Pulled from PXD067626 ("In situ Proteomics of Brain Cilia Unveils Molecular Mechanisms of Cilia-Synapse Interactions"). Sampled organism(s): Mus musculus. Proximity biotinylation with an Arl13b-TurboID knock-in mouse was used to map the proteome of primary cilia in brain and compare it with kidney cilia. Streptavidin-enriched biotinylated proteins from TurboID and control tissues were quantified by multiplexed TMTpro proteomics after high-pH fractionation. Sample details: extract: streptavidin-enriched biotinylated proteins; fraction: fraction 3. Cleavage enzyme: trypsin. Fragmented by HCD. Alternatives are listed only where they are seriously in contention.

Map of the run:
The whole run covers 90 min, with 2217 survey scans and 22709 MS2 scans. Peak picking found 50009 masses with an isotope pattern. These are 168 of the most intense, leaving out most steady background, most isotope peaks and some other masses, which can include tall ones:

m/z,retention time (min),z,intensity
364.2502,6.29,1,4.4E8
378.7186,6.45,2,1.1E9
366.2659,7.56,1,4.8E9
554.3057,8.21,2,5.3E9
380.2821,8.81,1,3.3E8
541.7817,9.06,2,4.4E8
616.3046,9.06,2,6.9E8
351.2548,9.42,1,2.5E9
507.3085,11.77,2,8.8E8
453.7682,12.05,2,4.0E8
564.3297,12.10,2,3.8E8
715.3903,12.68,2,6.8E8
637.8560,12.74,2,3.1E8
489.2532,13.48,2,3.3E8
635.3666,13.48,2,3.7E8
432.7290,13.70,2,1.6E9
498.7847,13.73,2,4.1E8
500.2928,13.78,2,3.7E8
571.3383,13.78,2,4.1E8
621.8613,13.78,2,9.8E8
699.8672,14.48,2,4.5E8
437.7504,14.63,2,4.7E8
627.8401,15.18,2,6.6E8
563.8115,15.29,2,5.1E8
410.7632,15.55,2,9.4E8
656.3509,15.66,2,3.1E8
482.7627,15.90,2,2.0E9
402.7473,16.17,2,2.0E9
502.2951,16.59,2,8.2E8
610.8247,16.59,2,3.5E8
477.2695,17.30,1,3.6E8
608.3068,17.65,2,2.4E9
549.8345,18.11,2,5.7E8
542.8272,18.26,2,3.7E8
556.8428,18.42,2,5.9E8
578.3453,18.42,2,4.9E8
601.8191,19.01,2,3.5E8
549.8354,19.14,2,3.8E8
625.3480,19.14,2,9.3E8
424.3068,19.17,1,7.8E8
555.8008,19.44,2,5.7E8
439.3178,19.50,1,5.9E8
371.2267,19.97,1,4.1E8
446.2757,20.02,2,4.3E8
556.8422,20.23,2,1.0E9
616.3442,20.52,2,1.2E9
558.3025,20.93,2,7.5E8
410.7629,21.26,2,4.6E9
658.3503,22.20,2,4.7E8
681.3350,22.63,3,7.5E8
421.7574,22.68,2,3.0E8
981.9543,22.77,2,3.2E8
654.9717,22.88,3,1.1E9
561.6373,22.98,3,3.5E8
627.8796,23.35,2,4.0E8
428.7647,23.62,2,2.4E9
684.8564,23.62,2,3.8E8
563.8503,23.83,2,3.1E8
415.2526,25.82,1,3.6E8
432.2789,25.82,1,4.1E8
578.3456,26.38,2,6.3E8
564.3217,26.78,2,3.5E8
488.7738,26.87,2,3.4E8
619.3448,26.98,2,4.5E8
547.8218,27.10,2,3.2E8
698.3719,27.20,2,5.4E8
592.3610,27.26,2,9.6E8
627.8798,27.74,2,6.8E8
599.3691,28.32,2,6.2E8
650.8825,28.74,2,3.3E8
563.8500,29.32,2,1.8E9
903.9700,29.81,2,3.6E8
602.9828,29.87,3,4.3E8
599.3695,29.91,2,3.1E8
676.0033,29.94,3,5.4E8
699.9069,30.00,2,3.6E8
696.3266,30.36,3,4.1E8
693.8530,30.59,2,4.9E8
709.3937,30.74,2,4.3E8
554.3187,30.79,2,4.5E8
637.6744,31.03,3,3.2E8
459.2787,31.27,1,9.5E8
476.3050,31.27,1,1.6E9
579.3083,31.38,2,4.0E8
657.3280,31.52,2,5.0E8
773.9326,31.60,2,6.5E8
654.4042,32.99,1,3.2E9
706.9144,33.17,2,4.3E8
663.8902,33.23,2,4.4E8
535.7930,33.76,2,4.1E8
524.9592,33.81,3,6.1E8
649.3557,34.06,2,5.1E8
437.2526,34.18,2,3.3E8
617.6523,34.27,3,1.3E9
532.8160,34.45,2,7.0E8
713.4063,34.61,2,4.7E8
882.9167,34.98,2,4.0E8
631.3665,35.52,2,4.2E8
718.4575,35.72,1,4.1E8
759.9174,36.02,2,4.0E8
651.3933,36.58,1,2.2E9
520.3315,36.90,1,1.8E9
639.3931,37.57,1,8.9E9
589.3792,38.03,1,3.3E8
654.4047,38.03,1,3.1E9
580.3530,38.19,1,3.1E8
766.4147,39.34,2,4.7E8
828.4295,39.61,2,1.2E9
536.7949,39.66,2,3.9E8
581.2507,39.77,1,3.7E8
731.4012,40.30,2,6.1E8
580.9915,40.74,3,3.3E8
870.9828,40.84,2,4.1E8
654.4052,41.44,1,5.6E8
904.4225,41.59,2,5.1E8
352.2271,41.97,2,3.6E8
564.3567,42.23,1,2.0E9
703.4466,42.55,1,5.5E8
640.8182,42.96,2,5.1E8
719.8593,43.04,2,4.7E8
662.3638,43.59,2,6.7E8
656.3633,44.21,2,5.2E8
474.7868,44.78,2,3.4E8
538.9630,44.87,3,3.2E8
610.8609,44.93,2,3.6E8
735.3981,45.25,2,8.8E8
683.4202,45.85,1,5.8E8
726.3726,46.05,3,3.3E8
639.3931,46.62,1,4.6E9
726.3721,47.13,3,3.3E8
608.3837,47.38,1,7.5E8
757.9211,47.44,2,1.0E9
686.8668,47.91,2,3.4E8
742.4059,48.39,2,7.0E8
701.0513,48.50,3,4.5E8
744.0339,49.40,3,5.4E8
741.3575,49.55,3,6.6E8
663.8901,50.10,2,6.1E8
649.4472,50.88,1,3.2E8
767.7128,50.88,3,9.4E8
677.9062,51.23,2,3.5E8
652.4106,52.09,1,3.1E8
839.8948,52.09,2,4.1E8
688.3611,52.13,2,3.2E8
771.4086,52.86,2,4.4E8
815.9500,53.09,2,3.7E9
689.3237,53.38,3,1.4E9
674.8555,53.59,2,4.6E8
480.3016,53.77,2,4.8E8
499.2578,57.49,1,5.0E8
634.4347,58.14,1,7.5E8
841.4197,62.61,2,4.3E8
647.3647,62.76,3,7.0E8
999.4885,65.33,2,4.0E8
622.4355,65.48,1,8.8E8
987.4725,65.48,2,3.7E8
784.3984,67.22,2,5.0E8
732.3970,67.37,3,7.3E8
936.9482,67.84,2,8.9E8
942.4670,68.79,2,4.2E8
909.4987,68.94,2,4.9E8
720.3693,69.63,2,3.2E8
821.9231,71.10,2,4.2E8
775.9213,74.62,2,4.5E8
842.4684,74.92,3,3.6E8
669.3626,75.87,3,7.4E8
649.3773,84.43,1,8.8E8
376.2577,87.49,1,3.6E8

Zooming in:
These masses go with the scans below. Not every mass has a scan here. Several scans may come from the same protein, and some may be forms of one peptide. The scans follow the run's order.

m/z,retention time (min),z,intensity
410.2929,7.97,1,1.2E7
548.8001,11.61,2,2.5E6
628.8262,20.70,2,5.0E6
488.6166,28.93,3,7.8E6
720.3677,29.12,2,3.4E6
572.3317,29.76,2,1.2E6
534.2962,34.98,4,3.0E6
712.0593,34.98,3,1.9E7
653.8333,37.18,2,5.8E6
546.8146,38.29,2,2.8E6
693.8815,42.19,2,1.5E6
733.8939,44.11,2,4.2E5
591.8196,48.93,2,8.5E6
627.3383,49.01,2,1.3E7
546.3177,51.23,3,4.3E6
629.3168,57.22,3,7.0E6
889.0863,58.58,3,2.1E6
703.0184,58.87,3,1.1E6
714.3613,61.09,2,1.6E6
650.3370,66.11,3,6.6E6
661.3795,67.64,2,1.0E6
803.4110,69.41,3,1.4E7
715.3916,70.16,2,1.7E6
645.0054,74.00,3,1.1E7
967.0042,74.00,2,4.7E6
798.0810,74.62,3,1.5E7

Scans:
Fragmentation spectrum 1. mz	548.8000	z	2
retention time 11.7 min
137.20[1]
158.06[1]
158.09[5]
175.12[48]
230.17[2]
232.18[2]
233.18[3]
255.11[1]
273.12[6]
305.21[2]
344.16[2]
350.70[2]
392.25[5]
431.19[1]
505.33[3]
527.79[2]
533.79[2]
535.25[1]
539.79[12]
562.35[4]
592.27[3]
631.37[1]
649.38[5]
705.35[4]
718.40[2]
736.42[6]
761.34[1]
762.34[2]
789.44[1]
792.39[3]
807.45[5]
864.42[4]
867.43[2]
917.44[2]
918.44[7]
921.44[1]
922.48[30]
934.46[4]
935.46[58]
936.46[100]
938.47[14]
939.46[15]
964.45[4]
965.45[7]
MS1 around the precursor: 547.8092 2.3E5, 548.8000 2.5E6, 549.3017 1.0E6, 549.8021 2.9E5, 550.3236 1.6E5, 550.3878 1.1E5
Ranked matches:
1. (tmtpro)-SLGSSADR [confident]
From: HECT-type E3 ubiquitin transferase (Herc1, E9PZP8)
What each peak is: y1-NH3+ = 158.09, y1+ = 175.12, y2-NH3+ = 273.12, tag ion = 305.21, y3-NH3+ = 344.16, b1+ = 392.25, y4-NH3+ = 431.19, b2+ = 505.33, y5+ = 535.25, parent-H2O++ = 539.79, b3+ = 562.35, y6+ = 592.27, b4-H2O+ = 631.37, b4+ = 649.38, y7+ = 705.35, b5-H2O+ = 718.40, b5+ = 736.42, b6-H2O+ = 789.44, b6+ = 807.45, b7+ = 922.48

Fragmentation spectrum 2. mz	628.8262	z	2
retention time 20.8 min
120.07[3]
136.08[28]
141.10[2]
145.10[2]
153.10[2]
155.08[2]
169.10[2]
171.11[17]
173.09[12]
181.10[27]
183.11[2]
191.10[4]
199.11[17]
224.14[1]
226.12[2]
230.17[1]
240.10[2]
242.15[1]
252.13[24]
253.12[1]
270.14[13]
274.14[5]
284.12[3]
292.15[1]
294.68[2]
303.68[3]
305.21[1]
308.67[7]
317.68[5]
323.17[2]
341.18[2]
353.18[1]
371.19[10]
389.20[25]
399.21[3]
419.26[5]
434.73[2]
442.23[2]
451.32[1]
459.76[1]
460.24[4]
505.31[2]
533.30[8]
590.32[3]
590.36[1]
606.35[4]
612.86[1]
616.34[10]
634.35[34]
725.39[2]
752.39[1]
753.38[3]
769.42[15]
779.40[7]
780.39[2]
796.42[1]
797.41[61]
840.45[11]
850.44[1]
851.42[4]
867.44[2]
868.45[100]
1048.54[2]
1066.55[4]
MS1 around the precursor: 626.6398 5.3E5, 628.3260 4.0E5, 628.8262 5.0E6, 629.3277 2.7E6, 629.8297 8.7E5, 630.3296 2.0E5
Ranked matches:
1. (tmtpro)-NNTYAPTAT [confident]
From: Gamma-aminobutyric acid receptor subunit alpha-1 (Gabra1, P62812)
What each peak is: y1+ = 120.07, Y immonium = 136.08, int AP-CO = 141.10, int AP = 169.10, int PT-CO = 171.11, y2-H2O+ = 173.09, int PT-H2O = 181.10, y2+ = 191.10, int PT = 199.11, int APT-H2O = 252.13, int APT = 270.14, y3-H2O+ = 274.14, y3+ = 292.15, tag ion = 305.21, int APTA = 341.18, y4-H2O+ = 371.19, y4+ = 389.20, b1+ = 419.26, y5-H2O+ = 442.23, y5+ = 460.24, a2+ = 505.31, b2+ = 533.30, a3+ = 606.35, b3-H2O+ = 616.34, b3+ = 634.35, a4+ = 769.42, b4-H2O+ = 779.40, b4-NH3+ = 780.39, b4+ = 797.41, a5+ = 840.45, b5-H2O+ = 850.44, b5-NH3+ = 851.42, b5+ = 868.45, b7-H2O+ = 1048.54, b7+ = 1066.55

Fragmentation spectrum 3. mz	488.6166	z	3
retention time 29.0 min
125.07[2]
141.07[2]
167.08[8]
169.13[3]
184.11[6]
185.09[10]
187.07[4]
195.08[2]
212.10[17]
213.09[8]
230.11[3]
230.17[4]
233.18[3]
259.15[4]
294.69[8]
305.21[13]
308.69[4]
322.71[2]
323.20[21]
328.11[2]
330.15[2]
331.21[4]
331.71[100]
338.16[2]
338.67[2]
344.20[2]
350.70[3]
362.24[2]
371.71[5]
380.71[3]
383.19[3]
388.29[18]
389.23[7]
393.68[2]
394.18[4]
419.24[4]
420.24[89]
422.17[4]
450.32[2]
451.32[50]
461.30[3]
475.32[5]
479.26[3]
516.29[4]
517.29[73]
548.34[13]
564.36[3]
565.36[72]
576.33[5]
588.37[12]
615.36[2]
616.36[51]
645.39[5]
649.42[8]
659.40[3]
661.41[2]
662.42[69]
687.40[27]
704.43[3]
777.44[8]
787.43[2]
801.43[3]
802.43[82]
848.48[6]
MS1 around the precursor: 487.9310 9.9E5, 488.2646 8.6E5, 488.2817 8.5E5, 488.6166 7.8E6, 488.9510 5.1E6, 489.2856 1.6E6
Ranked matches:
1. (tmtpro)-DPVADPNK(tmtpro) [confident]
From: Nicotinamide phosphoribosyltransferase (Nampt, Q99KQ4)
What each peak is: int PN-CO = 184.11, int DP-CO = 185.09, int AD = 187.07, int PN = 212.10, int DP = 213.09, tag ion = 305.21, y3-NH3++ = 323.20, y3++ = 331.71, y4-NH3++ = 380.71, int PVAD = 383.19, y4++ = 389.23, b1+ = 420.24, y1+ = 451.32, b2+ = 517.29, y2-NH3+ = 548.34, y2+ = 565.36, a3+ = 588.37, b3+ = 616.36, y3-NH3+ = 645.39, a4+ = 659.40, y3+ = 662.42, b4+ = 687.40, y4+ = 777.44, b5+ = 802.43, y5+ = 848.48

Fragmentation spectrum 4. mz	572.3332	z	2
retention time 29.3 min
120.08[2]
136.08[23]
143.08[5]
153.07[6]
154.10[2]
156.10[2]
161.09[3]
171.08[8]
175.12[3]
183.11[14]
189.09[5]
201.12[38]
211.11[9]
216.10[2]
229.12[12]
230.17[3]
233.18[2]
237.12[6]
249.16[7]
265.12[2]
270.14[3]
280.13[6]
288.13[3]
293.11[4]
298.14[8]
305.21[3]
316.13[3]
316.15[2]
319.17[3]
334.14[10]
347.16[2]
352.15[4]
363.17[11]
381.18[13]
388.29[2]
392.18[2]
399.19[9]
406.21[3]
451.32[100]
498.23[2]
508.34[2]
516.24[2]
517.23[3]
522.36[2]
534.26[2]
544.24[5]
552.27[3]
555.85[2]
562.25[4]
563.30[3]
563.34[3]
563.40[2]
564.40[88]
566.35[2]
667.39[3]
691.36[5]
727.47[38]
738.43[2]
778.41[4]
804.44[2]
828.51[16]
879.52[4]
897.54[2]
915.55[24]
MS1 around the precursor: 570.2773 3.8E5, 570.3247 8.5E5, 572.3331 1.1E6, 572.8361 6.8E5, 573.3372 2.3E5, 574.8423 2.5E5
Ranked matches:
1. EVSTYIK(tmtpro) [confident]
From: Elongation factor 1-alpha 1 (Eef1a1, P10126)
What each peak is: Y immonium = 136.08, int ST-CO = 161.09, int ST-H2O = 171.08, int ST = 189.09, a2+ = 201.12, b2-H2O+ = 211.11, b2+ = 229.12, int TY-CO = 237.12, int TY = 265.12, b3-H2O+ = 298.14, tag ion = 305.21, b3+ = 316.15, int STY-H2O = 334.14, int STY = 352.15, b4-H2O+ = 399.19, y1+ = 451.32, b5-H2O+ = 562.25, y2+ = 564.40, y3+ = 727.47, y4+ = 828.51, y5-H2O+ = 897.54, y5+ = 915.55

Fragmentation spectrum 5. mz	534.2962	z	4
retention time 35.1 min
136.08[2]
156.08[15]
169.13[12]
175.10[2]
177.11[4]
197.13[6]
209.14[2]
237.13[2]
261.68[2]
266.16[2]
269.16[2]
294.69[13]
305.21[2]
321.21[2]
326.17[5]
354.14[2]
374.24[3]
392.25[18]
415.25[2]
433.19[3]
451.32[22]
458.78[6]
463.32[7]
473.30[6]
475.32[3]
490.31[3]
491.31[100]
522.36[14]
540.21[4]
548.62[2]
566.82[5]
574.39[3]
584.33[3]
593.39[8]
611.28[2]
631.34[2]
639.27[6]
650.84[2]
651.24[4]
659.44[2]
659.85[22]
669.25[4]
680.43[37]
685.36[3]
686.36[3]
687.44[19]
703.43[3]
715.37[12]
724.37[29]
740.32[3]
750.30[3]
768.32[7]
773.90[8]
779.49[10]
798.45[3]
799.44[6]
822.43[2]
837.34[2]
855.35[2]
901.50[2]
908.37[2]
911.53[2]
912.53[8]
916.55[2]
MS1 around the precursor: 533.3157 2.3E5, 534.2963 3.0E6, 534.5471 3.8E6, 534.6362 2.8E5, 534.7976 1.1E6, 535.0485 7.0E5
Ranked matches:
1. (tmtpro)-SVPVEGESEHVSAAK(tmtpro) [confident]
From: General vesicular transport factor p115 (Uso1, Q9Z1Z0)
What each peak is: int VP-CO = 169.13, int VP = 197.13, int HV-CO = 209.14, int HV = 237.13, y2++ = 261.68, tag ion = 305.21, int PVE = 326.17, int SEH = 354.14, b1+ = 392.25, y1+ = 451.32, y6++ = 458.78, a2+ = 463.32, b2-H2O+ = 473.30, b2+ = 491.31, y2+ = 522.36, y13+++ = 548.62, y8++ = 566.82, y3+ = 593.39, y9++ = 631.34, y10-H2O++ = 650.84, a4+ = 659.44, y10++ = 659.85, y4+ = 680.43, b4+ = 687.44, y11-H2O++ = 715.37, y11++ = 724.37, y12++ = 773.90, y5+ = 779.49, y13++ = 822.43, y6+ = 916.55

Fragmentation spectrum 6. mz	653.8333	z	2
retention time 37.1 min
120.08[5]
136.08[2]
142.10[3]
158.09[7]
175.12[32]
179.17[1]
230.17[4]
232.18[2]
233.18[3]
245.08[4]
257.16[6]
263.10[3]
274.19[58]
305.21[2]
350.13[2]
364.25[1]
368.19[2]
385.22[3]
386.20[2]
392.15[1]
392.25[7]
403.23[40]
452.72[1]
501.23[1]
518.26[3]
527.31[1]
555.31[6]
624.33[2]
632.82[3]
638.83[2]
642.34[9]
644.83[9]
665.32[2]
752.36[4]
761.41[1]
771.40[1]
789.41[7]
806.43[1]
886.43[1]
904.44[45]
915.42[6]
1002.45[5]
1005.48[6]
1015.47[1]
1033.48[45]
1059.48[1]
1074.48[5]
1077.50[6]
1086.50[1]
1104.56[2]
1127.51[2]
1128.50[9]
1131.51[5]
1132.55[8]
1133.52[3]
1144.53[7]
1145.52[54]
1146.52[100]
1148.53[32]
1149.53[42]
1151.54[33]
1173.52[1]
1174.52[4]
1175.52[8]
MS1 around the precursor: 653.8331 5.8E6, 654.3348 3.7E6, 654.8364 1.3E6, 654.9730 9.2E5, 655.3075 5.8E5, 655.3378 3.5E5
Ranked matches:
1. (tmtpro)-SYSFDEVR [confident]
From: Nicotinamide phosphoribosyltransferase (Nampt, Q99KQ4)
What each peak is: F immonium = 120.08, Y immonium = 136.08, y1-NH3+ = 158.09, y1+ = 175.12, int DE = 245.08, y2-NH3+ = 257.16, int FD = 263.10, y2+ = 274.19, tag ion = 305.21, int SFD = 350.13, a1+ = 364.25, y3-H2O+ = 385.22, y3-NH3+ = 386.20, int FDE = 392.15, b1+ = 392.25, y3+ = 403.23, y4-NH3+ = 501.23, y4+ = 518.26, a2+ = 527.31, b2+ = 555.31, b3-H2O+ = 624.33, b3+ = 642.34, parent-H2O++ = 644.83, y5+ = 665.32, y6+ = 752.36, a4+ = 761.41, b4-H2O+ = 771.40, b4+ = 789.41, b5-H2O+ = 886.43, b5+ = 904.44, y7+ = 915.42, a6+ = 1005.48, b6-H2O+ = 1015.47, b6+ = 1033.48, a7+ = 1104.56, b7+ = 1132.55

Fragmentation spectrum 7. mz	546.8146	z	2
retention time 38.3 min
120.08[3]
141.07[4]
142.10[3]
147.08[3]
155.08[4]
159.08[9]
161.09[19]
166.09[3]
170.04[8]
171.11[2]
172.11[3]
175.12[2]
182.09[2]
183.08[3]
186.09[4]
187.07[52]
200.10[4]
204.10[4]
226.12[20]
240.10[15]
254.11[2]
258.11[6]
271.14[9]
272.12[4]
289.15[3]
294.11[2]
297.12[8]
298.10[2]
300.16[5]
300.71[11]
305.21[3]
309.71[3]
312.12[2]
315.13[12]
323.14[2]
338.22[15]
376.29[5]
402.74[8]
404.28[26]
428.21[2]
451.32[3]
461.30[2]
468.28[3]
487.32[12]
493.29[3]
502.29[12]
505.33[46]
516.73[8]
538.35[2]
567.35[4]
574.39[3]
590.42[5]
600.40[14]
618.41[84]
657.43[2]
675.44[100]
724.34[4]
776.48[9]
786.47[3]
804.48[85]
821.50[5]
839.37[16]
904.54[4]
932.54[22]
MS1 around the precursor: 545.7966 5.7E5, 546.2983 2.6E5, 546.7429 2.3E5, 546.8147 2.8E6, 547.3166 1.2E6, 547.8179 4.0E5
Ranked matches:
1. (tmtpro)-VTLGEQAA [confident]
From: HECT-type E3 ubiquitin transferase (Herc1, E9PZP8)
What each peak is: int GE-CO = 159.08, y2+ = 161.09, int LG = 171.11, int QA-CO = 172.11, int GE = 187.07, int QA = 200.10, int EQ-H2O = 240.10, int EQ = 258.11, y3-H2O+ = 271.14, y3-NH3+ = 272.12, y3+ = 289.15, int GEQ-H2O = 297.12, int LGE = 300.16, tag ion = 305.21, int GEQ = 315.13, a1+ = 376.29, b1+ = 404.28, int LGEQ = 428.21, b2-H2O+ = 487.32, b2+ = 505.33, a3+ = 590.42, b3-H2O+ = 600.40, b3+ = 618.41, b4-H2O+ = 657.43, b4+ = 675.44, a5+ = 776.48, b5-H2O+ = 786.47, b5+ = 804.48, a6+ = 904.54, b6+ = 932.54

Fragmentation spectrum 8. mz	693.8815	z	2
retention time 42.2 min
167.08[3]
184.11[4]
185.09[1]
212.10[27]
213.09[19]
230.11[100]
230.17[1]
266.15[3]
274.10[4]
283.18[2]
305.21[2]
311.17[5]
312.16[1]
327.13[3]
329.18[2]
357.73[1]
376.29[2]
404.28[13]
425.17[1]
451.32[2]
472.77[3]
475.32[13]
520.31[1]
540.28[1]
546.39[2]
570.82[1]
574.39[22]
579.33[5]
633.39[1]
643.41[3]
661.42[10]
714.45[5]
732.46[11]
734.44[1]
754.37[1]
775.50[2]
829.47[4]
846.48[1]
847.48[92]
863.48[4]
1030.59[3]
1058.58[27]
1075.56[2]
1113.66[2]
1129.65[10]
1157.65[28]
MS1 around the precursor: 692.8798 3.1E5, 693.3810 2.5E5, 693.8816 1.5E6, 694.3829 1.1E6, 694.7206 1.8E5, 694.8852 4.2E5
Ranked matches:
1. (tmtpro)-VAVSADPNVPN [confident]
From: Rho GDP-dissociation inhibitor 1 (Arhgdia, Q99PT1)
What each peak is: y2-H2O+ = 212.10, y2-NH3+ = 213.09, y2+ = 230.11, int SAD = 274.10, tag ion = 305.21, y3-H2O+ = 311.17, y3-NH3+ = 312.16, int DPN = 327.13, y3+ = 329.18, a1+ = 376.29, b1+ = 404.28, b2+ = 475.32, y5+ = 540.28, a3+ = 546.39, b3+ = 574.39, b4-H2O+ = 643.41, b4+ = 661.42, b5-H2O+ = 714.45, b5+ = 732.46, b6-H2O+ = 829.47, b6+ = 847.48, a8+ = 1030.59, b8+ = 1058.58, a9+ = 1129.65, b9+ = 1157.65

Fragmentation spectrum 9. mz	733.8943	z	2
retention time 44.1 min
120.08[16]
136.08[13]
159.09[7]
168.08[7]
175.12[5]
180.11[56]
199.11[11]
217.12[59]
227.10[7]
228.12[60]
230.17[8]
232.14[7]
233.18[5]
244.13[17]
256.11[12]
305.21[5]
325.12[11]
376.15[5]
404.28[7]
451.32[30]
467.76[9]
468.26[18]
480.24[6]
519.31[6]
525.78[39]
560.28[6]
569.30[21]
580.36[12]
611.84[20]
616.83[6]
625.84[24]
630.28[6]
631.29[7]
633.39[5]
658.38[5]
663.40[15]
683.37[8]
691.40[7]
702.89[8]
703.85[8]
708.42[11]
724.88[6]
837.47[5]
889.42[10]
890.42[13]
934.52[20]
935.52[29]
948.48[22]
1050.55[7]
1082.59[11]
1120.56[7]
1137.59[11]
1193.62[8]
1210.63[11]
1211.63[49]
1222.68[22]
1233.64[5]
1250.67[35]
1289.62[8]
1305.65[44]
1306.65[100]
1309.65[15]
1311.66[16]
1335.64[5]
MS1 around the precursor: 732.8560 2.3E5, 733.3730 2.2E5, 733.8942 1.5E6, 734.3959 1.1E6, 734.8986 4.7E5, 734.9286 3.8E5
Ranked matches:
1. (tmtpro)-VDRPYDSLPT [confident]
From: HECT-type E3 ubiquitin transferase (Herc1, E9PZP8)
What each peak is: Y immonium = 136.08, y2-H2O+ = 199.11, y2+ = 217.12, tag ion = 305.21, int PYD = 376.15, b1+ = 404.28, b5++ = 468.26, b2+ = 519.31, b6++ = 525.78, b7++ = 569.30, b8-H2O++ = 616.83, b8++ = 625.84, b3-NH3+ = 658.38, b5+ = 935.52, y8+ = 948.48, b6+ = 1050.55, b7-NH3+ = 1120.56, b7+ = 1137.59, a8+ = 1222.68, b8-NH3+ = 1233.64, b8+ = 1250.67

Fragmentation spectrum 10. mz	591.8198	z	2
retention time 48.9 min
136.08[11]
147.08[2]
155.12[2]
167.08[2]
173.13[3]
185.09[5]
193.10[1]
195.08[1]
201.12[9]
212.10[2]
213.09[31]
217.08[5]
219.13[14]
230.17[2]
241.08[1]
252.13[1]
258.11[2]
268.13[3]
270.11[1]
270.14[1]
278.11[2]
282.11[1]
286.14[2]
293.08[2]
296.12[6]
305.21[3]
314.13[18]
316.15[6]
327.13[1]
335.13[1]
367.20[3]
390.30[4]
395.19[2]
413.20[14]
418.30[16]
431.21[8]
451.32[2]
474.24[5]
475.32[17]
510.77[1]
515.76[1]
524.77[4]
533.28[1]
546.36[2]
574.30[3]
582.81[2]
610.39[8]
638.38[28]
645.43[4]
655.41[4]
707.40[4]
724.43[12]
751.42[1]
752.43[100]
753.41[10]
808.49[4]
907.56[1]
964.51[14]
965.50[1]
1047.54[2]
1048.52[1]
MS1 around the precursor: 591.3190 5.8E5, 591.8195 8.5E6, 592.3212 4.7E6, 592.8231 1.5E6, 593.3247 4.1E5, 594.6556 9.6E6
Ranked matches:
1. (tmtpro)-IGYNPDTV [probable]
From: Elongation factor 1-alpha 1 (Eef1a1, P10126)
What each peak is: Y immonium = 136.08, int PD-CO = 185.09, y2-H2O+ = 201.12, int NP = 212.10, int PD = 213.09, int DT = 217.08, y2+ = 219.13, int YN = 278.11, int PDT-H2O = 296.12, tag ion = 305.21, int PDT = 314.13, y3-H2O+ = 316.15, int NPD = 327.13, int GYN = 335.13, a1+ = 390.30, y4-H2O+ = 413.20, b1+ = 418.30, y4+ = 431.21, b2+ = 475.32, parent-H2O++ = 582.81, a3+ = 610.39, b3+ = 638.38, a4+ = 724.43, b4+ = 752.43, b6+ = 964.51, b7-H2O+ = 1047.54, b7-NH3+ = 1048.52

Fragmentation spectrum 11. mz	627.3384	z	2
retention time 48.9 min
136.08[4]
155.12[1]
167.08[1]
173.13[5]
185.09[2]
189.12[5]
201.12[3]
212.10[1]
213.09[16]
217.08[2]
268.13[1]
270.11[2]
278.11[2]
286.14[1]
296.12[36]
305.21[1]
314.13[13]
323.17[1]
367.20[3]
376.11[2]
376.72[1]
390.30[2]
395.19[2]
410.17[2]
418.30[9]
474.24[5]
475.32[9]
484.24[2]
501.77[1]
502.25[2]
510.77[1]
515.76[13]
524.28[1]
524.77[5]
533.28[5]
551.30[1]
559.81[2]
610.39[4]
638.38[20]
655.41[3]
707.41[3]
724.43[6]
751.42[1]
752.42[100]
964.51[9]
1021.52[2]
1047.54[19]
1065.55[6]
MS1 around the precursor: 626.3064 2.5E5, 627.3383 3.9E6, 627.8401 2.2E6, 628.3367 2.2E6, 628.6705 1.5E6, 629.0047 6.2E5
Compared with scan 10, the neutral mass is about 71.04 Da heavier. The peaks in common include that scan's b1+, b2+, b3+, b4+ and b6+. Shifted by that mass: scan 10's y4+ to 502.25 (y5+ here).
Ranked matches:
1. (tmtpro)-IGYNPDTVA [confident]
From: Elongation factor 1-alpha 1 (Eef1a1, P10126)
What each peak is: Y immonium = 136.08, int TV-CO = 173.13, int PD-CO = 185.09, y2+ = 189.12, int TV = 201.12, int NP = 212.10, int PD = 213.09, int DT = 217.08, int YN = 278.11, int PDT-H2O = 296.12, tag ion = 305.21, int PDT = 314.13, a1+ = 390.30, b1+ = 418.30, b2+ = 475.32, y5-H2O+ = 484.24, y5+ = 502.25, a3+ = 610.39, b3+ = 638.38, a4+ = 724.43, b4+ = 752.42, b6+ = 964.51, b7-H2O+ = 1047.54, b7+ = 1065.55

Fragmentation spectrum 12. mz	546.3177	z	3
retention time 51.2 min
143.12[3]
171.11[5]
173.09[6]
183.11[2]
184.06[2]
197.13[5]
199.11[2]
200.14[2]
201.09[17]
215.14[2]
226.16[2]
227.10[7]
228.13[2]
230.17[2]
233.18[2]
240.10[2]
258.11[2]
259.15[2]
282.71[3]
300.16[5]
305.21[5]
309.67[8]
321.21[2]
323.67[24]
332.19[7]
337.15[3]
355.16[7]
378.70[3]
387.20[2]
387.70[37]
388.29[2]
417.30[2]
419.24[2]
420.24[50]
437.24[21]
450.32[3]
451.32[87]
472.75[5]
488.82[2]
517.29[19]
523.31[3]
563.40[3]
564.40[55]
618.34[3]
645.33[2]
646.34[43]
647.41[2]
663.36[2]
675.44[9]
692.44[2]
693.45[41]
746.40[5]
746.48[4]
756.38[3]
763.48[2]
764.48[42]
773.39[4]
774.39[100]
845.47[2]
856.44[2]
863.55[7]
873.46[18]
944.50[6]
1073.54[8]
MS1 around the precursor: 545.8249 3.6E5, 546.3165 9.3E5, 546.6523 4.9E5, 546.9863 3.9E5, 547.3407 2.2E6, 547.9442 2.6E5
Ranked matches:
1. (tmtpro)-DPEQVAELK(tmtpro) [confident]
From: General vesicular transport factor p115 (Uso1, Q9Z1Z0)
What each peak is: int VA-CO = 143.12, int VA = 171.11, int AE-CO = 173.09, int PE-CO = 199.11, int QV-CO = 200.14, int AE = 201.09, y1++ = 226.16, int PE = 227.10, int QV = 228.13, int EQ-H2O = 240.10, int EQ = 258.11, y2++ = 282.71, int VAE = 300.16, tag ion = 305.21, int PEQ-H2O = 337.15, int PEQ = 355.16, b1+ = 420.24, y1+ = 451.32, b2+ = 517.29, y2+ = 564.40, a3+ = 618.34, b3+ = 646.34, y3-H2O+ = 675.44, y3+ = 693.45, a4+ = 746.40, y4-H2O+ = 746.48, b4-H2O+ = 756.38, y4+ = 764.48, b4+ = 774.39, a5+ = 845.47, b5-NH3+ = 856.44, y5+ = 863.55, b5+ = 873.46, b6+ = 944.50, b7+ = 1073.54

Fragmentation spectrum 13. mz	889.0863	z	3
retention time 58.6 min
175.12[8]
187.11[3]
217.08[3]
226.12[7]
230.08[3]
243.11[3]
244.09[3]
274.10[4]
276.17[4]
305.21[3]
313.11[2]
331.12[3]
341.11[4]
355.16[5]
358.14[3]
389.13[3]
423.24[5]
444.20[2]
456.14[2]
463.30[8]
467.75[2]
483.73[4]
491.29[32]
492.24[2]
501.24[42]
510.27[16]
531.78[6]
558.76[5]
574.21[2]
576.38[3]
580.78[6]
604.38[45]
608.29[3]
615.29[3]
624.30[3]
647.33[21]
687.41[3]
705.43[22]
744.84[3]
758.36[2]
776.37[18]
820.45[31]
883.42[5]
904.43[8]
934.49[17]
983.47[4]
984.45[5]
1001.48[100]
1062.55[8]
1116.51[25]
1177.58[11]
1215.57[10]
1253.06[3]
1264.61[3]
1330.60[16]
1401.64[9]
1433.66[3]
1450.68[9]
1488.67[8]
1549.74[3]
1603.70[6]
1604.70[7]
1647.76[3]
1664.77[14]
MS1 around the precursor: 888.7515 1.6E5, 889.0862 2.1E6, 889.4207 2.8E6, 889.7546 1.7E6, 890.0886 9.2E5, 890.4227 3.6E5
Ranked matches:
1. (tmtpro)-WITDNQDSADVDPQEHSFTR [confident]
From: HECT-type E3 ubiquitin transferase (Herc1, E9PZP8)
What each peak is: y1+ = 175.12, int TD = 217.08, int PQ = 226.12, int DN = 230.08, int NQ = 243.11, int QD = 244.09, int DSA = 274.10, y2+ = 276.17, tag ion = 305.21, int TDN-H2O = 313.11, int TDN = 331.12, int PQE = 355.16, int DNQ = 358.14, int DSAD = 389.13, y3+ = 423.24, y7-NH3++ = 444.20, a1+ = 463.30, b1+ = 491.29, y8-H2O++ = 492.24, y8++ = 501.24, y4+ = 510.27, y9++ = 558.76, a2+ = 576.38, b2+ = 604.38, y10++ = 608.29, y5+ = 647.33, b3-H2O+ = 687.41, b3+ = 705.43, y13++ = 744.84, y6-H2O+ = 758.36, y6+ = 776.37, b4+ = 820.45, parent-NH3+++ = 883.42, y7+ = 904.43, b5+ = 934.49, y8-H2O+ = 983.47, y8-NH3+ = 984.45, y8+ = 1001.48, b6+ = 1062.55, y9+ = 1116.51, b7+ = 1177.58, y10+ = 1215.57, b8+ = 1264.61, y11+ = 1330.60, y12+ = 1401.64, b10-NH3+ = 1433.66, b10+ = 1450.68, y13+ = 1488.67, b11+ = 1549.74, y14+ = 1603.70, y14+ iso1 = 1604.70, b12-NH3+ = 1647.76, b12+ = 1664.77

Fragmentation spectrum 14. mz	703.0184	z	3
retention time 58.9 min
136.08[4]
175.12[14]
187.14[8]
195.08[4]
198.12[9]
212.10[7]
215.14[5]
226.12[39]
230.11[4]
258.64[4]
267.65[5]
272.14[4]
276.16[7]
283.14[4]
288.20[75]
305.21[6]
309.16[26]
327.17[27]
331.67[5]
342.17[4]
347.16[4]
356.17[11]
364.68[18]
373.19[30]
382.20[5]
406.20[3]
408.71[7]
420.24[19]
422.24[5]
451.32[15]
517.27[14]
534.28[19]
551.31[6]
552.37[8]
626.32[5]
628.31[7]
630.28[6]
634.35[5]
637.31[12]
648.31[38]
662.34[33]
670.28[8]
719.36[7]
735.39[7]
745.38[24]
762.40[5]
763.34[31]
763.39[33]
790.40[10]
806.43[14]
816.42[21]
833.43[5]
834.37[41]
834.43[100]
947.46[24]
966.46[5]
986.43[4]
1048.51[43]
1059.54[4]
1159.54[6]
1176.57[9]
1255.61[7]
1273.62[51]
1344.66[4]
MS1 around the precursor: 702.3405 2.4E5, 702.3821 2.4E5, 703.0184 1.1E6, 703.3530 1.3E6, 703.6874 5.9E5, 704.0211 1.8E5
Ranked matches:
1. (tmtpro)-DNQTAPQTLADMGGDLR [confident]
From: HECT-type E3 ubiquitin transferase (Herc1, E9PZP8)
What each peak is: y1+ = 175.12, int TL-CO = 187.14, int PQ-CO = 198.12, int QT-H2O = 212.10, int TL = 215.14, int PQ = 226.12, int QT = 230.11, y2+ = 288.20, tag ion = 305.21, int PQT-H2O = 309.16, int PQT = 327.17, b1+ = 420.24, y5+ = 517.27, b2+ = 534.28, int PQTLAD = 626.32, y12-H2O++ = 628.31, a3+ = 634.35, y12++ = 637.31, y6+ = 648.31, b3+ = 662.34, a4+ = 735.39, b4-H2O+ = 745.38, y7+ = 763.34, b4+ = 763.39, a5+ = 806.43, b5-H2O+ = 816.42, y8+ = 834.37, b5+ = 834.43, y9+ = 947.46, y10+ = 1048.51, b7+ = 1059.54, y11-NH3+ = 1159.54, y11+ = 1176.57, y12-H2O+ = 1255.61, y12+ = 1273.62, y13+ = 1344.66

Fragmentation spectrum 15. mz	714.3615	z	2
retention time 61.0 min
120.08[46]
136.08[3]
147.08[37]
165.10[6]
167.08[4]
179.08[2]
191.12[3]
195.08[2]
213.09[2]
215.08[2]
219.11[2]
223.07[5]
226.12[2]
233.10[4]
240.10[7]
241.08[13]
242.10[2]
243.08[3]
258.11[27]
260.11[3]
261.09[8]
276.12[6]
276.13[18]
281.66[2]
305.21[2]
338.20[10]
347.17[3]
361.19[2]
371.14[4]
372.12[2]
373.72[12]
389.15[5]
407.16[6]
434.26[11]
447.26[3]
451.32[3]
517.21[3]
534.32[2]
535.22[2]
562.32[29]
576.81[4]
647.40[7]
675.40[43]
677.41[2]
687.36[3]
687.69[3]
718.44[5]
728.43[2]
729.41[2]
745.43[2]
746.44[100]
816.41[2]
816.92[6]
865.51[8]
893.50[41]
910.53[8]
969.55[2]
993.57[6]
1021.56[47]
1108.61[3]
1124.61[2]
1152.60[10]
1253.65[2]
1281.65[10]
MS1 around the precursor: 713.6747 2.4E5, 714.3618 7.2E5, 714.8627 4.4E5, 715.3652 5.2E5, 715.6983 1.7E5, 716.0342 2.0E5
Ranked matches:
1. (tmtpro)-EQLAFQMEQ [confident]
From: Huntingtin-interacting protein 1-related protein (Hip1r, Q9JKY5)
What each peak is: F immonium = 120.08, y1+ = 147.08, int AF-CO = 191.12, int AF = 219.11, int ME-CO = 233.10, int ME-H2O = 243.08, y2-H2O+ = 258.11, int QM = 260.11, int ME = 261.09, y2+ = 276.12, int FQ = 276.13, tag ion = 305.21, int AFQ = 347.17, y3-H2O+ = 389.15, y3+ = 407.16, b1+ = 434.26, y4-H2O+ = 517.21, a2+ = 534.32, y4+ = 535.22, b2+ = 562.32, a3+ = 647.40, b3+ = 675.40, a4+ = 718.44, b4-H2O+ = 728.43, b4-NH3+ = 729.41, b4+ = 746.44, a5+ = 865.51, b5+ = 893.50, a6+ = 993.57, b6+ = 1021.56, a7+ = 1124.61, b7+ = 1152.60, a8+ = 1253.65, b8+ = 1281.65

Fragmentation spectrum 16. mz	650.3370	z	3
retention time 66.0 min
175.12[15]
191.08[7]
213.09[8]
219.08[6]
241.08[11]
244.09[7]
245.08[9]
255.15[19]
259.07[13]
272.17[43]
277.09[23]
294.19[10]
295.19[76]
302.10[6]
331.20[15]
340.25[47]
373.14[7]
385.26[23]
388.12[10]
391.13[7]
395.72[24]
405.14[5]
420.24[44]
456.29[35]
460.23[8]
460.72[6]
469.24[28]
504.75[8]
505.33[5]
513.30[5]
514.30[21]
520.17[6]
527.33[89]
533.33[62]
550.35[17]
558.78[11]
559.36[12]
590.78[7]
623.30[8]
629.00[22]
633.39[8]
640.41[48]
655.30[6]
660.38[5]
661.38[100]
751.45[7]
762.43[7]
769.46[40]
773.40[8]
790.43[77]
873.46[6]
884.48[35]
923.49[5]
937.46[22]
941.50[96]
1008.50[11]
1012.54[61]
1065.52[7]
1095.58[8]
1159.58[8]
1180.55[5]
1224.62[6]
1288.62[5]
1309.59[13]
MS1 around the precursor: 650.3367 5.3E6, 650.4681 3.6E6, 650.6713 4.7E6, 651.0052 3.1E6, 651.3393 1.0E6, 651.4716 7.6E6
Ranked matches:
1. (tmtpro)-DLQEM(ox)AGDEIAALPR [confident]
From: Small ribosomal subunit protein uS14m (Mrps14, Q9CR88)
What each peak is: y1+ = 175.12, int M(ox)A-CO = 191.08, int M(ox)A = 219.08, int AGD = 244.09, int DE = 245.08, y2-NH3+ = 255.15, int EM(ox)-H2O = 259.07, y2+ = 272.17, int EM(ox) = 277.09, int GDE = 302.10, int AGDE = 373.14, y3+ = 385.26, int M(ox)AGD = 391.13, int QEM(ox) = 405.14, b1+ = 420.24, y4+ = 456.29, a2+ = 505.33, y5+ = 527.33, b2+ = 533.33, parent-CH4SO+++ = 629.00, a3+ = 633.39, y6+ = 640.41, b3+ = 661.38, y7-H2O+ = 751.45, a4+ = 762.43, y7+ = 769.46, b4-NH3+ = 773.40, b4+ = 790.43, b5-CH4SO+ = 873.46, y8+ = 884.48, y9-H2O+ = 923.49, b5+ = 937.46, y9+ = 941.50, b6+ = 1008.50, y10+ = 1012.54, b7+ = 1065.52, y11-CH4SO+ = 1095.58, y11+ = 1159.58, b8+ = 1180.55, y12-CH4SO+ = 1224.62, y12+ = 1288.62, b9+ = 1309.59

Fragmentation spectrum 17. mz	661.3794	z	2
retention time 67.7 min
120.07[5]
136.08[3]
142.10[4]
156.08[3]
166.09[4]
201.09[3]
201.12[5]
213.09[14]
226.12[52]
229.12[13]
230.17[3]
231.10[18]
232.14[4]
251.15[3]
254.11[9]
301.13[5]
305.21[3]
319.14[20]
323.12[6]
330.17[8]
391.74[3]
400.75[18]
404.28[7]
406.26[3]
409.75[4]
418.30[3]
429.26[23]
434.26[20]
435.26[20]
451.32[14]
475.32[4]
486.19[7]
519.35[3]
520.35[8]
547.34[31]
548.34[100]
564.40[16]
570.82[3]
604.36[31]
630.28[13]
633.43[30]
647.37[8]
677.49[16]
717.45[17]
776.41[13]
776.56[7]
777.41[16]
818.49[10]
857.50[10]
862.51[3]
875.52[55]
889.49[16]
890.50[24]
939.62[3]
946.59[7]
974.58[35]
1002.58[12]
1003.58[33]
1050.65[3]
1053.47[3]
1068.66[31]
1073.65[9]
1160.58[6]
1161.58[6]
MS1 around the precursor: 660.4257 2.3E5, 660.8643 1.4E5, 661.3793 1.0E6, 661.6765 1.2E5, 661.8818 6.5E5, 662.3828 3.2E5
Ranked matches:
1. (tmtpro)-VAEITGVVET [confident]
From: RNA polymerase-associated protein RTF1 homolog (Rtf1, A2AQ19)
What each peak is: y1+ = 120.07, y2-H2O+ = 231.10, tag ion = 305.21, y3-H2O+ = 330.17, b1+ = 404.28, b2+ = 475.32, b3+ = 604.36, b4+ = 717.45, b5+ = 818.49, b6-H2O+ = 857.50, b6+ = 875.52, a7+ = 946.59, b7+ = 974.58, b8+ = 1073.65

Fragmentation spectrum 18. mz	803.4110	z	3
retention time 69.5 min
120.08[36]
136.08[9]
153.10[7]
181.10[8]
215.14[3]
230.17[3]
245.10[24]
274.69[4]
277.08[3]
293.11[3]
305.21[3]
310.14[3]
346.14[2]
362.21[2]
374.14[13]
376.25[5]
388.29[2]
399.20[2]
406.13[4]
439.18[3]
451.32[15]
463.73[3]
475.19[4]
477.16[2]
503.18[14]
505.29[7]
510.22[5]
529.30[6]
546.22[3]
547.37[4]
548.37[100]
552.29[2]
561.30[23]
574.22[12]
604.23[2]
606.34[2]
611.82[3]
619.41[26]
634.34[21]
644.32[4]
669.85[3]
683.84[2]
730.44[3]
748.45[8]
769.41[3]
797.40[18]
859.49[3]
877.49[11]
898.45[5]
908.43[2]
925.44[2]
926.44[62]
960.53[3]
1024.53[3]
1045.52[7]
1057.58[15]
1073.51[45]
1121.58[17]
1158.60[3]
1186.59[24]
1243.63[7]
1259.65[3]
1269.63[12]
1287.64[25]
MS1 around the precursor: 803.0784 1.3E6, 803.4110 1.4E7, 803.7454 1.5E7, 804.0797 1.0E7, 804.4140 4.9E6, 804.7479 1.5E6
Ranked matches:
1. (tmtpro)-AEEYEFLTPM(ox)EEAPK(tmtpro) [confident]
From: Rho GDP-dissociation inhibitor 1 (Arhgdia, Q99PT1)
What each peak is: F immonium = 120.08, Y immonium = 136.08, int LT = 215.14, int PM(ox) = 245.10, y2++ = 274.69, int M(ox)E = 277.08, int EY = 293.11, tag ion = 305.21, int TPM(ox) = 346.14, int FLT = 362.21, int PM(ox)E = 374.14, b1+ = 376.25, int M(ox)EE = 406.13, y1+ = 451.32, int TPM(ox)E = 475.19, int M(ox)EEA = 477.16, int PM(ox)EE = 503.18, b2+ = 505.29, y7-CH4SO++ = 529.30, y2+ = 548.37, y7-H2O++ = 552.29, y7++ = 561.30, int PM(ox)EEA = 574.22, a3+ = 606.34, y8++ = 611.82, y3+ = 619.41, b3+ = 634.34, y4-H2O+ = 730.44, y4+ = 748.45, a4+ = 769.41, b4+ = 797.40, y5-H2O+ = 859.49, y5+ = 877.49, a5+ = 898.45, b5-H2O+ = 908.43, b5+ = 926.44, y6-CH4SO+ = 960.53, y6+ = 1024.53, a6+ = 1045.52, y7-CH4SO+ = 1057.58, b6+ = 1073.51, y7+ = 1121.58, a7+ = 1158.60, b7+ = 1186.59, a8+ = 1259.65, b8-H2O+ = 1269.63, b8+ = 1287.64

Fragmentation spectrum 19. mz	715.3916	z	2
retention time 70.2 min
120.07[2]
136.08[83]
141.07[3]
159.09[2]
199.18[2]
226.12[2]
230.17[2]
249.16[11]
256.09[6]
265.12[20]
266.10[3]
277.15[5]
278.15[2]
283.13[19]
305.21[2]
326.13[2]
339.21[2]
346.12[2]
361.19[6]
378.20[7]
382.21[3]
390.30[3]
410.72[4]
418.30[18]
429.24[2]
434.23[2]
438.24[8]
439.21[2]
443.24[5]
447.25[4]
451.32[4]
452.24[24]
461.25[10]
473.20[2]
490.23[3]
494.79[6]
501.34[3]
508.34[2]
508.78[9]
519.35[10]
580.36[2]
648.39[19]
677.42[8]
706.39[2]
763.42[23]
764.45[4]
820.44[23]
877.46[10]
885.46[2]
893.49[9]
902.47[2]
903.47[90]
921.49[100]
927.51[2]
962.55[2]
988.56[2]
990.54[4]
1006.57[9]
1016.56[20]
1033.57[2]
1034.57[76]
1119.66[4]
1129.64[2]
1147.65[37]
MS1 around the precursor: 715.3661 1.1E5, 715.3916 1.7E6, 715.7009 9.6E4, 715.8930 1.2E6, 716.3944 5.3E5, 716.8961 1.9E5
Ranked matches:
1. (tmtpro)-ITEDGTLLYT [confident]
From: Gamma-aminobutyric acid receptor subunit alpha-1 (Gabra1, P62812)
What each peak is: y1+ = 120.07, Y immonium = 136.08, int LY-CO = 249.16, y2-H2O+ = 265.12, int LY = 277.15, y2+ = 283.13, tag ion = 305.21, int TED = 346.12, y3-H2O+ = 378.20, a1+ = 390.30, b1+ = 418.30, b2-H2O+ = 501.34, b2+ = 519.35, b3+ = 648.39, parent-H2O++ = 706.39, b4+ = 763.42, b5+ = 820.44, a6+ = 893.49, b6-H2O+ = 903.47, b6+ = 921.49, a7+ = 1006.57, b7-H2O+ = 1016.56, b7+ = 1034.57, a8+ = 1119.66, b8-H2O+ = 1129.64, b8+ = 1147.65

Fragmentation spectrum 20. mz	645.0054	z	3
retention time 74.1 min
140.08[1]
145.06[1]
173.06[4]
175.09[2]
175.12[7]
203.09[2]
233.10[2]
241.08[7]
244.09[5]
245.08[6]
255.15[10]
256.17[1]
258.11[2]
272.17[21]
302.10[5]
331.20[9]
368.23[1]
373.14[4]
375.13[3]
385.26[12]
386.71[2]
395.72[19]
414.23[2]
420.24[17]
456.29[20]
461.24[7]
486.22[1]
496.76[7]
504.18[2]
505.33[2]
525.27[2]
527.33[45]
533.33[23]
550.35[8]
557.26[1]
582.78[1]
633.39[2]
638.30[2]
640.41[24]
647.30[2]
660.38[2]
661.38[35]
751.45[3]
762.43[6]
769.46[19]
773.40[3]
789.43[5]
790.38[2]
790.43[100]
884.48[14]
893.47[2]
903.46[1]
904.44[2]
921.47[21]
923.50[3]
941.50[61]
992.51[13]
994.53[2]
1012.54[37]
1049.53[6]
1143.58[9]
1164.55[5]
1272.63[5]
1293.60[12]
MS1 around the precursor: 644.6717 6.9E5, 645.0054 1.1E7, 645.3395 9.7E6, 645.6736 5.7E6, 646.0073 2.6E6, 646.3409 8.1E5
Relative to scan 16, this peptide measures about 15.99 Da lighter. The peaks in common include that scan's y3+, y4+, y5+, y6+, y7+, y8+, y9+ and y10+. Shifted by that mass: that scan's b5+ to 921.47, b6+ to 992.51, b7+ to 1049.53, b8+ to 1164.55, b9+ to 1293.60.
Ranked matches:
1. (tmtpro)-DLQEMAGDEIAALPR [confident]
From: Small ribosomal subunit protein uS14m (Mrps14, Q9CR88)
What each peak is: int GD-CO = 145.06, int GD = 173.06, int MA-CO = 175.09, y1+ = 175.12, int MA = 203.09, int AGD = 244.09, int DE = 245.08, y2-NH3+ = 255.15, int IAA = 256.17, int QE = 258.11, y2+ = 272.17, int GDE = 302.10, y3-NH3+ = 368.23, int AGDE = 373.14, int MAGD = 375.13, y3+ = 385.26, b1+ = 420.24, y4+ = 456.29, a2+ = 505.33, y5+ = 527.33, b2+ = 533.33, a3+ = 633.39, y6+ = 640.41, b3+ = 661.38, y7-H2O+ = 751.45, a4+ = 762.43, y7+ = 769.46, b4-NH3+ = 773.40, b4+ = 790.43, y8+ = 884.48, a5+ = 893.47, b5-H2O+ = 903.46, b5-NH3+ = 904.44, b5+ = 921.47, y9-H2O+ = 923.50, y9+ = 941.50, b6+ = 992.51, y10-H2O+ = 994.53, y10+ = 1012.54, b7+ = 1049.53, y11+ = 1143.58, b8+ = 1164.55, y12+ = 1272.63, b9+ = 1293.60

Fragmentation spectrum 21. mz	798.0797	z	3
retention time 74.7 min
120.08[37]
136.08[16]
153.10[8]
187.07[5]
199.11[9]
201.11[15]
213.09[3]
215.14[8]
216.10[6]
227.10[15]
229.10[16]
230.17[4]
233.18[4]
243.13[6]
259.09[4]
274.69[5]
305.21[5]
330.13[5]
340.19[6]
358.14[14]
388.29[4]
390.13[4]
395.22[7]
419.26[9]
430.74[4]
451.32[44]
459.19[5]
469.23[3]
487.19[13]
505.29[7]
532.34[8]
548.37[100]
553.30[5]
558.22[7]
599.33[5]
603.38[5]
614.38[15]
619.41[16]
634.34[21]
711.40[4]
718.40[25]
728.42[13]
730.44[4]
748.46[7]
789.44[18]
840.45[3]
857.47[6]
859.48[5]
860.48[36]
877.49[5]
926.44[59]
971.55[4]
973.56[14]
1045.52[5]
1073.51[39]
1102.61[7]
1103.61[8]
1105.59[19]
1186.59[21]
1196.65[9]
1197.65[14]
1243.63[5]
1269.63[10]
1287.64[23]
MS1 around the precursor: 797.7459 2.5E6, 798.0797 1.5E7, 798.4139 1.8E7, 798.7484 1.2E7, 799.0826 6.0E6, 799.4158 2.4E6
Relative to scan 18, this peptide measures about 15.99 Da lighter. Shared peaks include that scan's b7+, b8+, y1+, y2+, y2++, y3+, y4+ and y5+. Moved by the same mass, divided by the ion's charge: scan 18's y7+ to 1105.59, y7++ to 553.30.
Ranked matches:
1. (tmtpro)-AEEYEFLTPMEEAPK(tmtpro) [confident]
From: Rho GDP-dissociation inhibitor 1 (Arhgdia, Q99PT1)
What each peak is: F immonium = 120.08, Y immonium = 136.08, int TP = 199.11, int PM-CO = 201.11, int LT = 215.14, int PM = 229.10, int EE = 259.09, y2++ = 274.69, tag ion = 305.21, int EEA = 330.13, int PME = 358.14, int MEE = 390.13, y1+ = 451.32, int TPME = 459.19, int PMEE = 487.19, b2+ = 505.29, y2+ = 548.37, y7++ = 553.30, int PMEEA = 558.22, y3+ = 619.41, b3+ = 634.34, y4-H2O+ = 730.44, y4+ = 748.46, y5-H2O+ = 859.48, y5+ = 877.49, b5+ = 926.44, a6+ = 1045.52, b6+ = 1073.51, y7+ = 1105.59, b7+ = 1186.59, b8-H2O+ = 1269.63, b8+ = 1287.64

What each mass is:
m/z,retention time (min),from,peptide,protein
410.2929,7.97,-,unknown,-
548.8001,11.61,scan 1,(tmtpro)-SLGSSADR,Herc1
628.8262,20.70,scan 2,(tmtpro)-NNTYAPTAT,Gabra1
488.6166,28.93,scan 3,(tmtpro)-DPVADPNK(tmtpro),Nampt
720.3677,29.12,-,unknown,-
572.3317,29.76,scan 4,EVSTYIK(tmtpro),Eef1a1
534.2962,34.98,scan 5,(tmtpro)-SVPVEGESEHVSAAK(tmtpro),Uso1
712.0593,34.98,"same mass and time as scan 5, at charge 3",(tmtpro)-SVPVEGESEHVSAAK(tmtpro),Uso1
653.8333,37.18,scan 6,(tmtpro)-SYSFDEVR,Nampt
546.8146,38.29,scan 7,(tmtpro)-VTLGEQAA,Herc1
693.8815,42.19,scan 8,(tmtpro)-VAVSADPNVPN,Arhgdia
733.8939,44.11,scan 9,(tmtpro)-VDRPYDSLPT,Herc1
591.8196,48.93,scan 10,(tmtpro)-IGYNPDTV,Eef1a1
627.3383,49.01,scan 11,(tmtpro)-IGYNPDTVA,Eef1a1
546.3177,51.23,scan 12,(tmtpro)-DPEQVAELK(tmtpro),Uso1
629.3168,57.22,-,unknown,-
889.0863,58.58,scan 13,(tmtpro)-WITDNQDSADVDPQEHSFTR,Herc1
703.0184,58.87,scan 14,(tmtpro)-DNQTAPQTLADMGGDLR,Herc1
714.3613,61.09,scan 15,(tmtpro)-EQLAFQMEQ,Hip1r
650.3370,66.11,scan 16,(tmtpro)-DLQEM(ox)AGDEIAALPR,Mrps14
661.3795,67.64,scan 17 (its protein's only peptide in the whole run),(tmtpro)-VAEITGVVET,Rtf1 (rests on one peptide)
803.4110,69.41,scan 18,(tmtpro)-AEEYEFLTPM(ox)EEAPK(tmtpro),Arhgdia
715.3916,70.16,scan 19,(tmtpro)-ITEDGTLLYT,Gabra1
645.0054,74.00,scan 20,(tmtpro)-DLQEMAGDEIAALPR,Mrps14
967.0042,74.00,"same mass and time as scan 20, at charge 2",(tmtpro)-DLQEMAGDEIAALPR,Mrps14
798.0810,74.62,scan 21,(tmtpro)-AEEYEFLTPMEEAPK(tmtpro),Arhgdia

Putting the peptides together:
- Scans 1, 7, 9, 13 and 14: 5 peptides of HECT-type E3 ubiquitin transferase (Herc1, E9PZP8). These scans cover residues 309-316, 1326-1345, 3153-3160, 3399-3415 and 4796-4805 of its 4859 residues.
- Scans 2 and 19: 2 peptides of Gamma-aminobutyric acid receptor subunit alpha-1 (Gabra1, P62812). These scans cover residues 147-156 and 364-372 of its 455 residues.
- Scans 3 and 6: 2 peptides of Nicotinamide phosphoribosyltransferase (Nampt, Q99KQ4). These scans cover residues 416-423 and 470-477 of its 491 residues.
- Scans 4, 10 and 11: 3 peptides of Elongation factor 1-alpha 1 (Eef1a1, P10126). These scans cover residues 173-179 and 181-189 of its 462 residues.
- Scans 5 and 12: 2 peptides of General vesicular transport factor p115 (Uso1, Q9Z1Z0). These scans cover residues 783-791 and 828-842 of its 959 residues.
- Scans 8, 18 and 21: 2 peptides of Rho GDP-dissociation inhibitor 1 (Arhgdia, Q99PT1). These scans cover residues 59-69 and 153-167 of its 204 residues.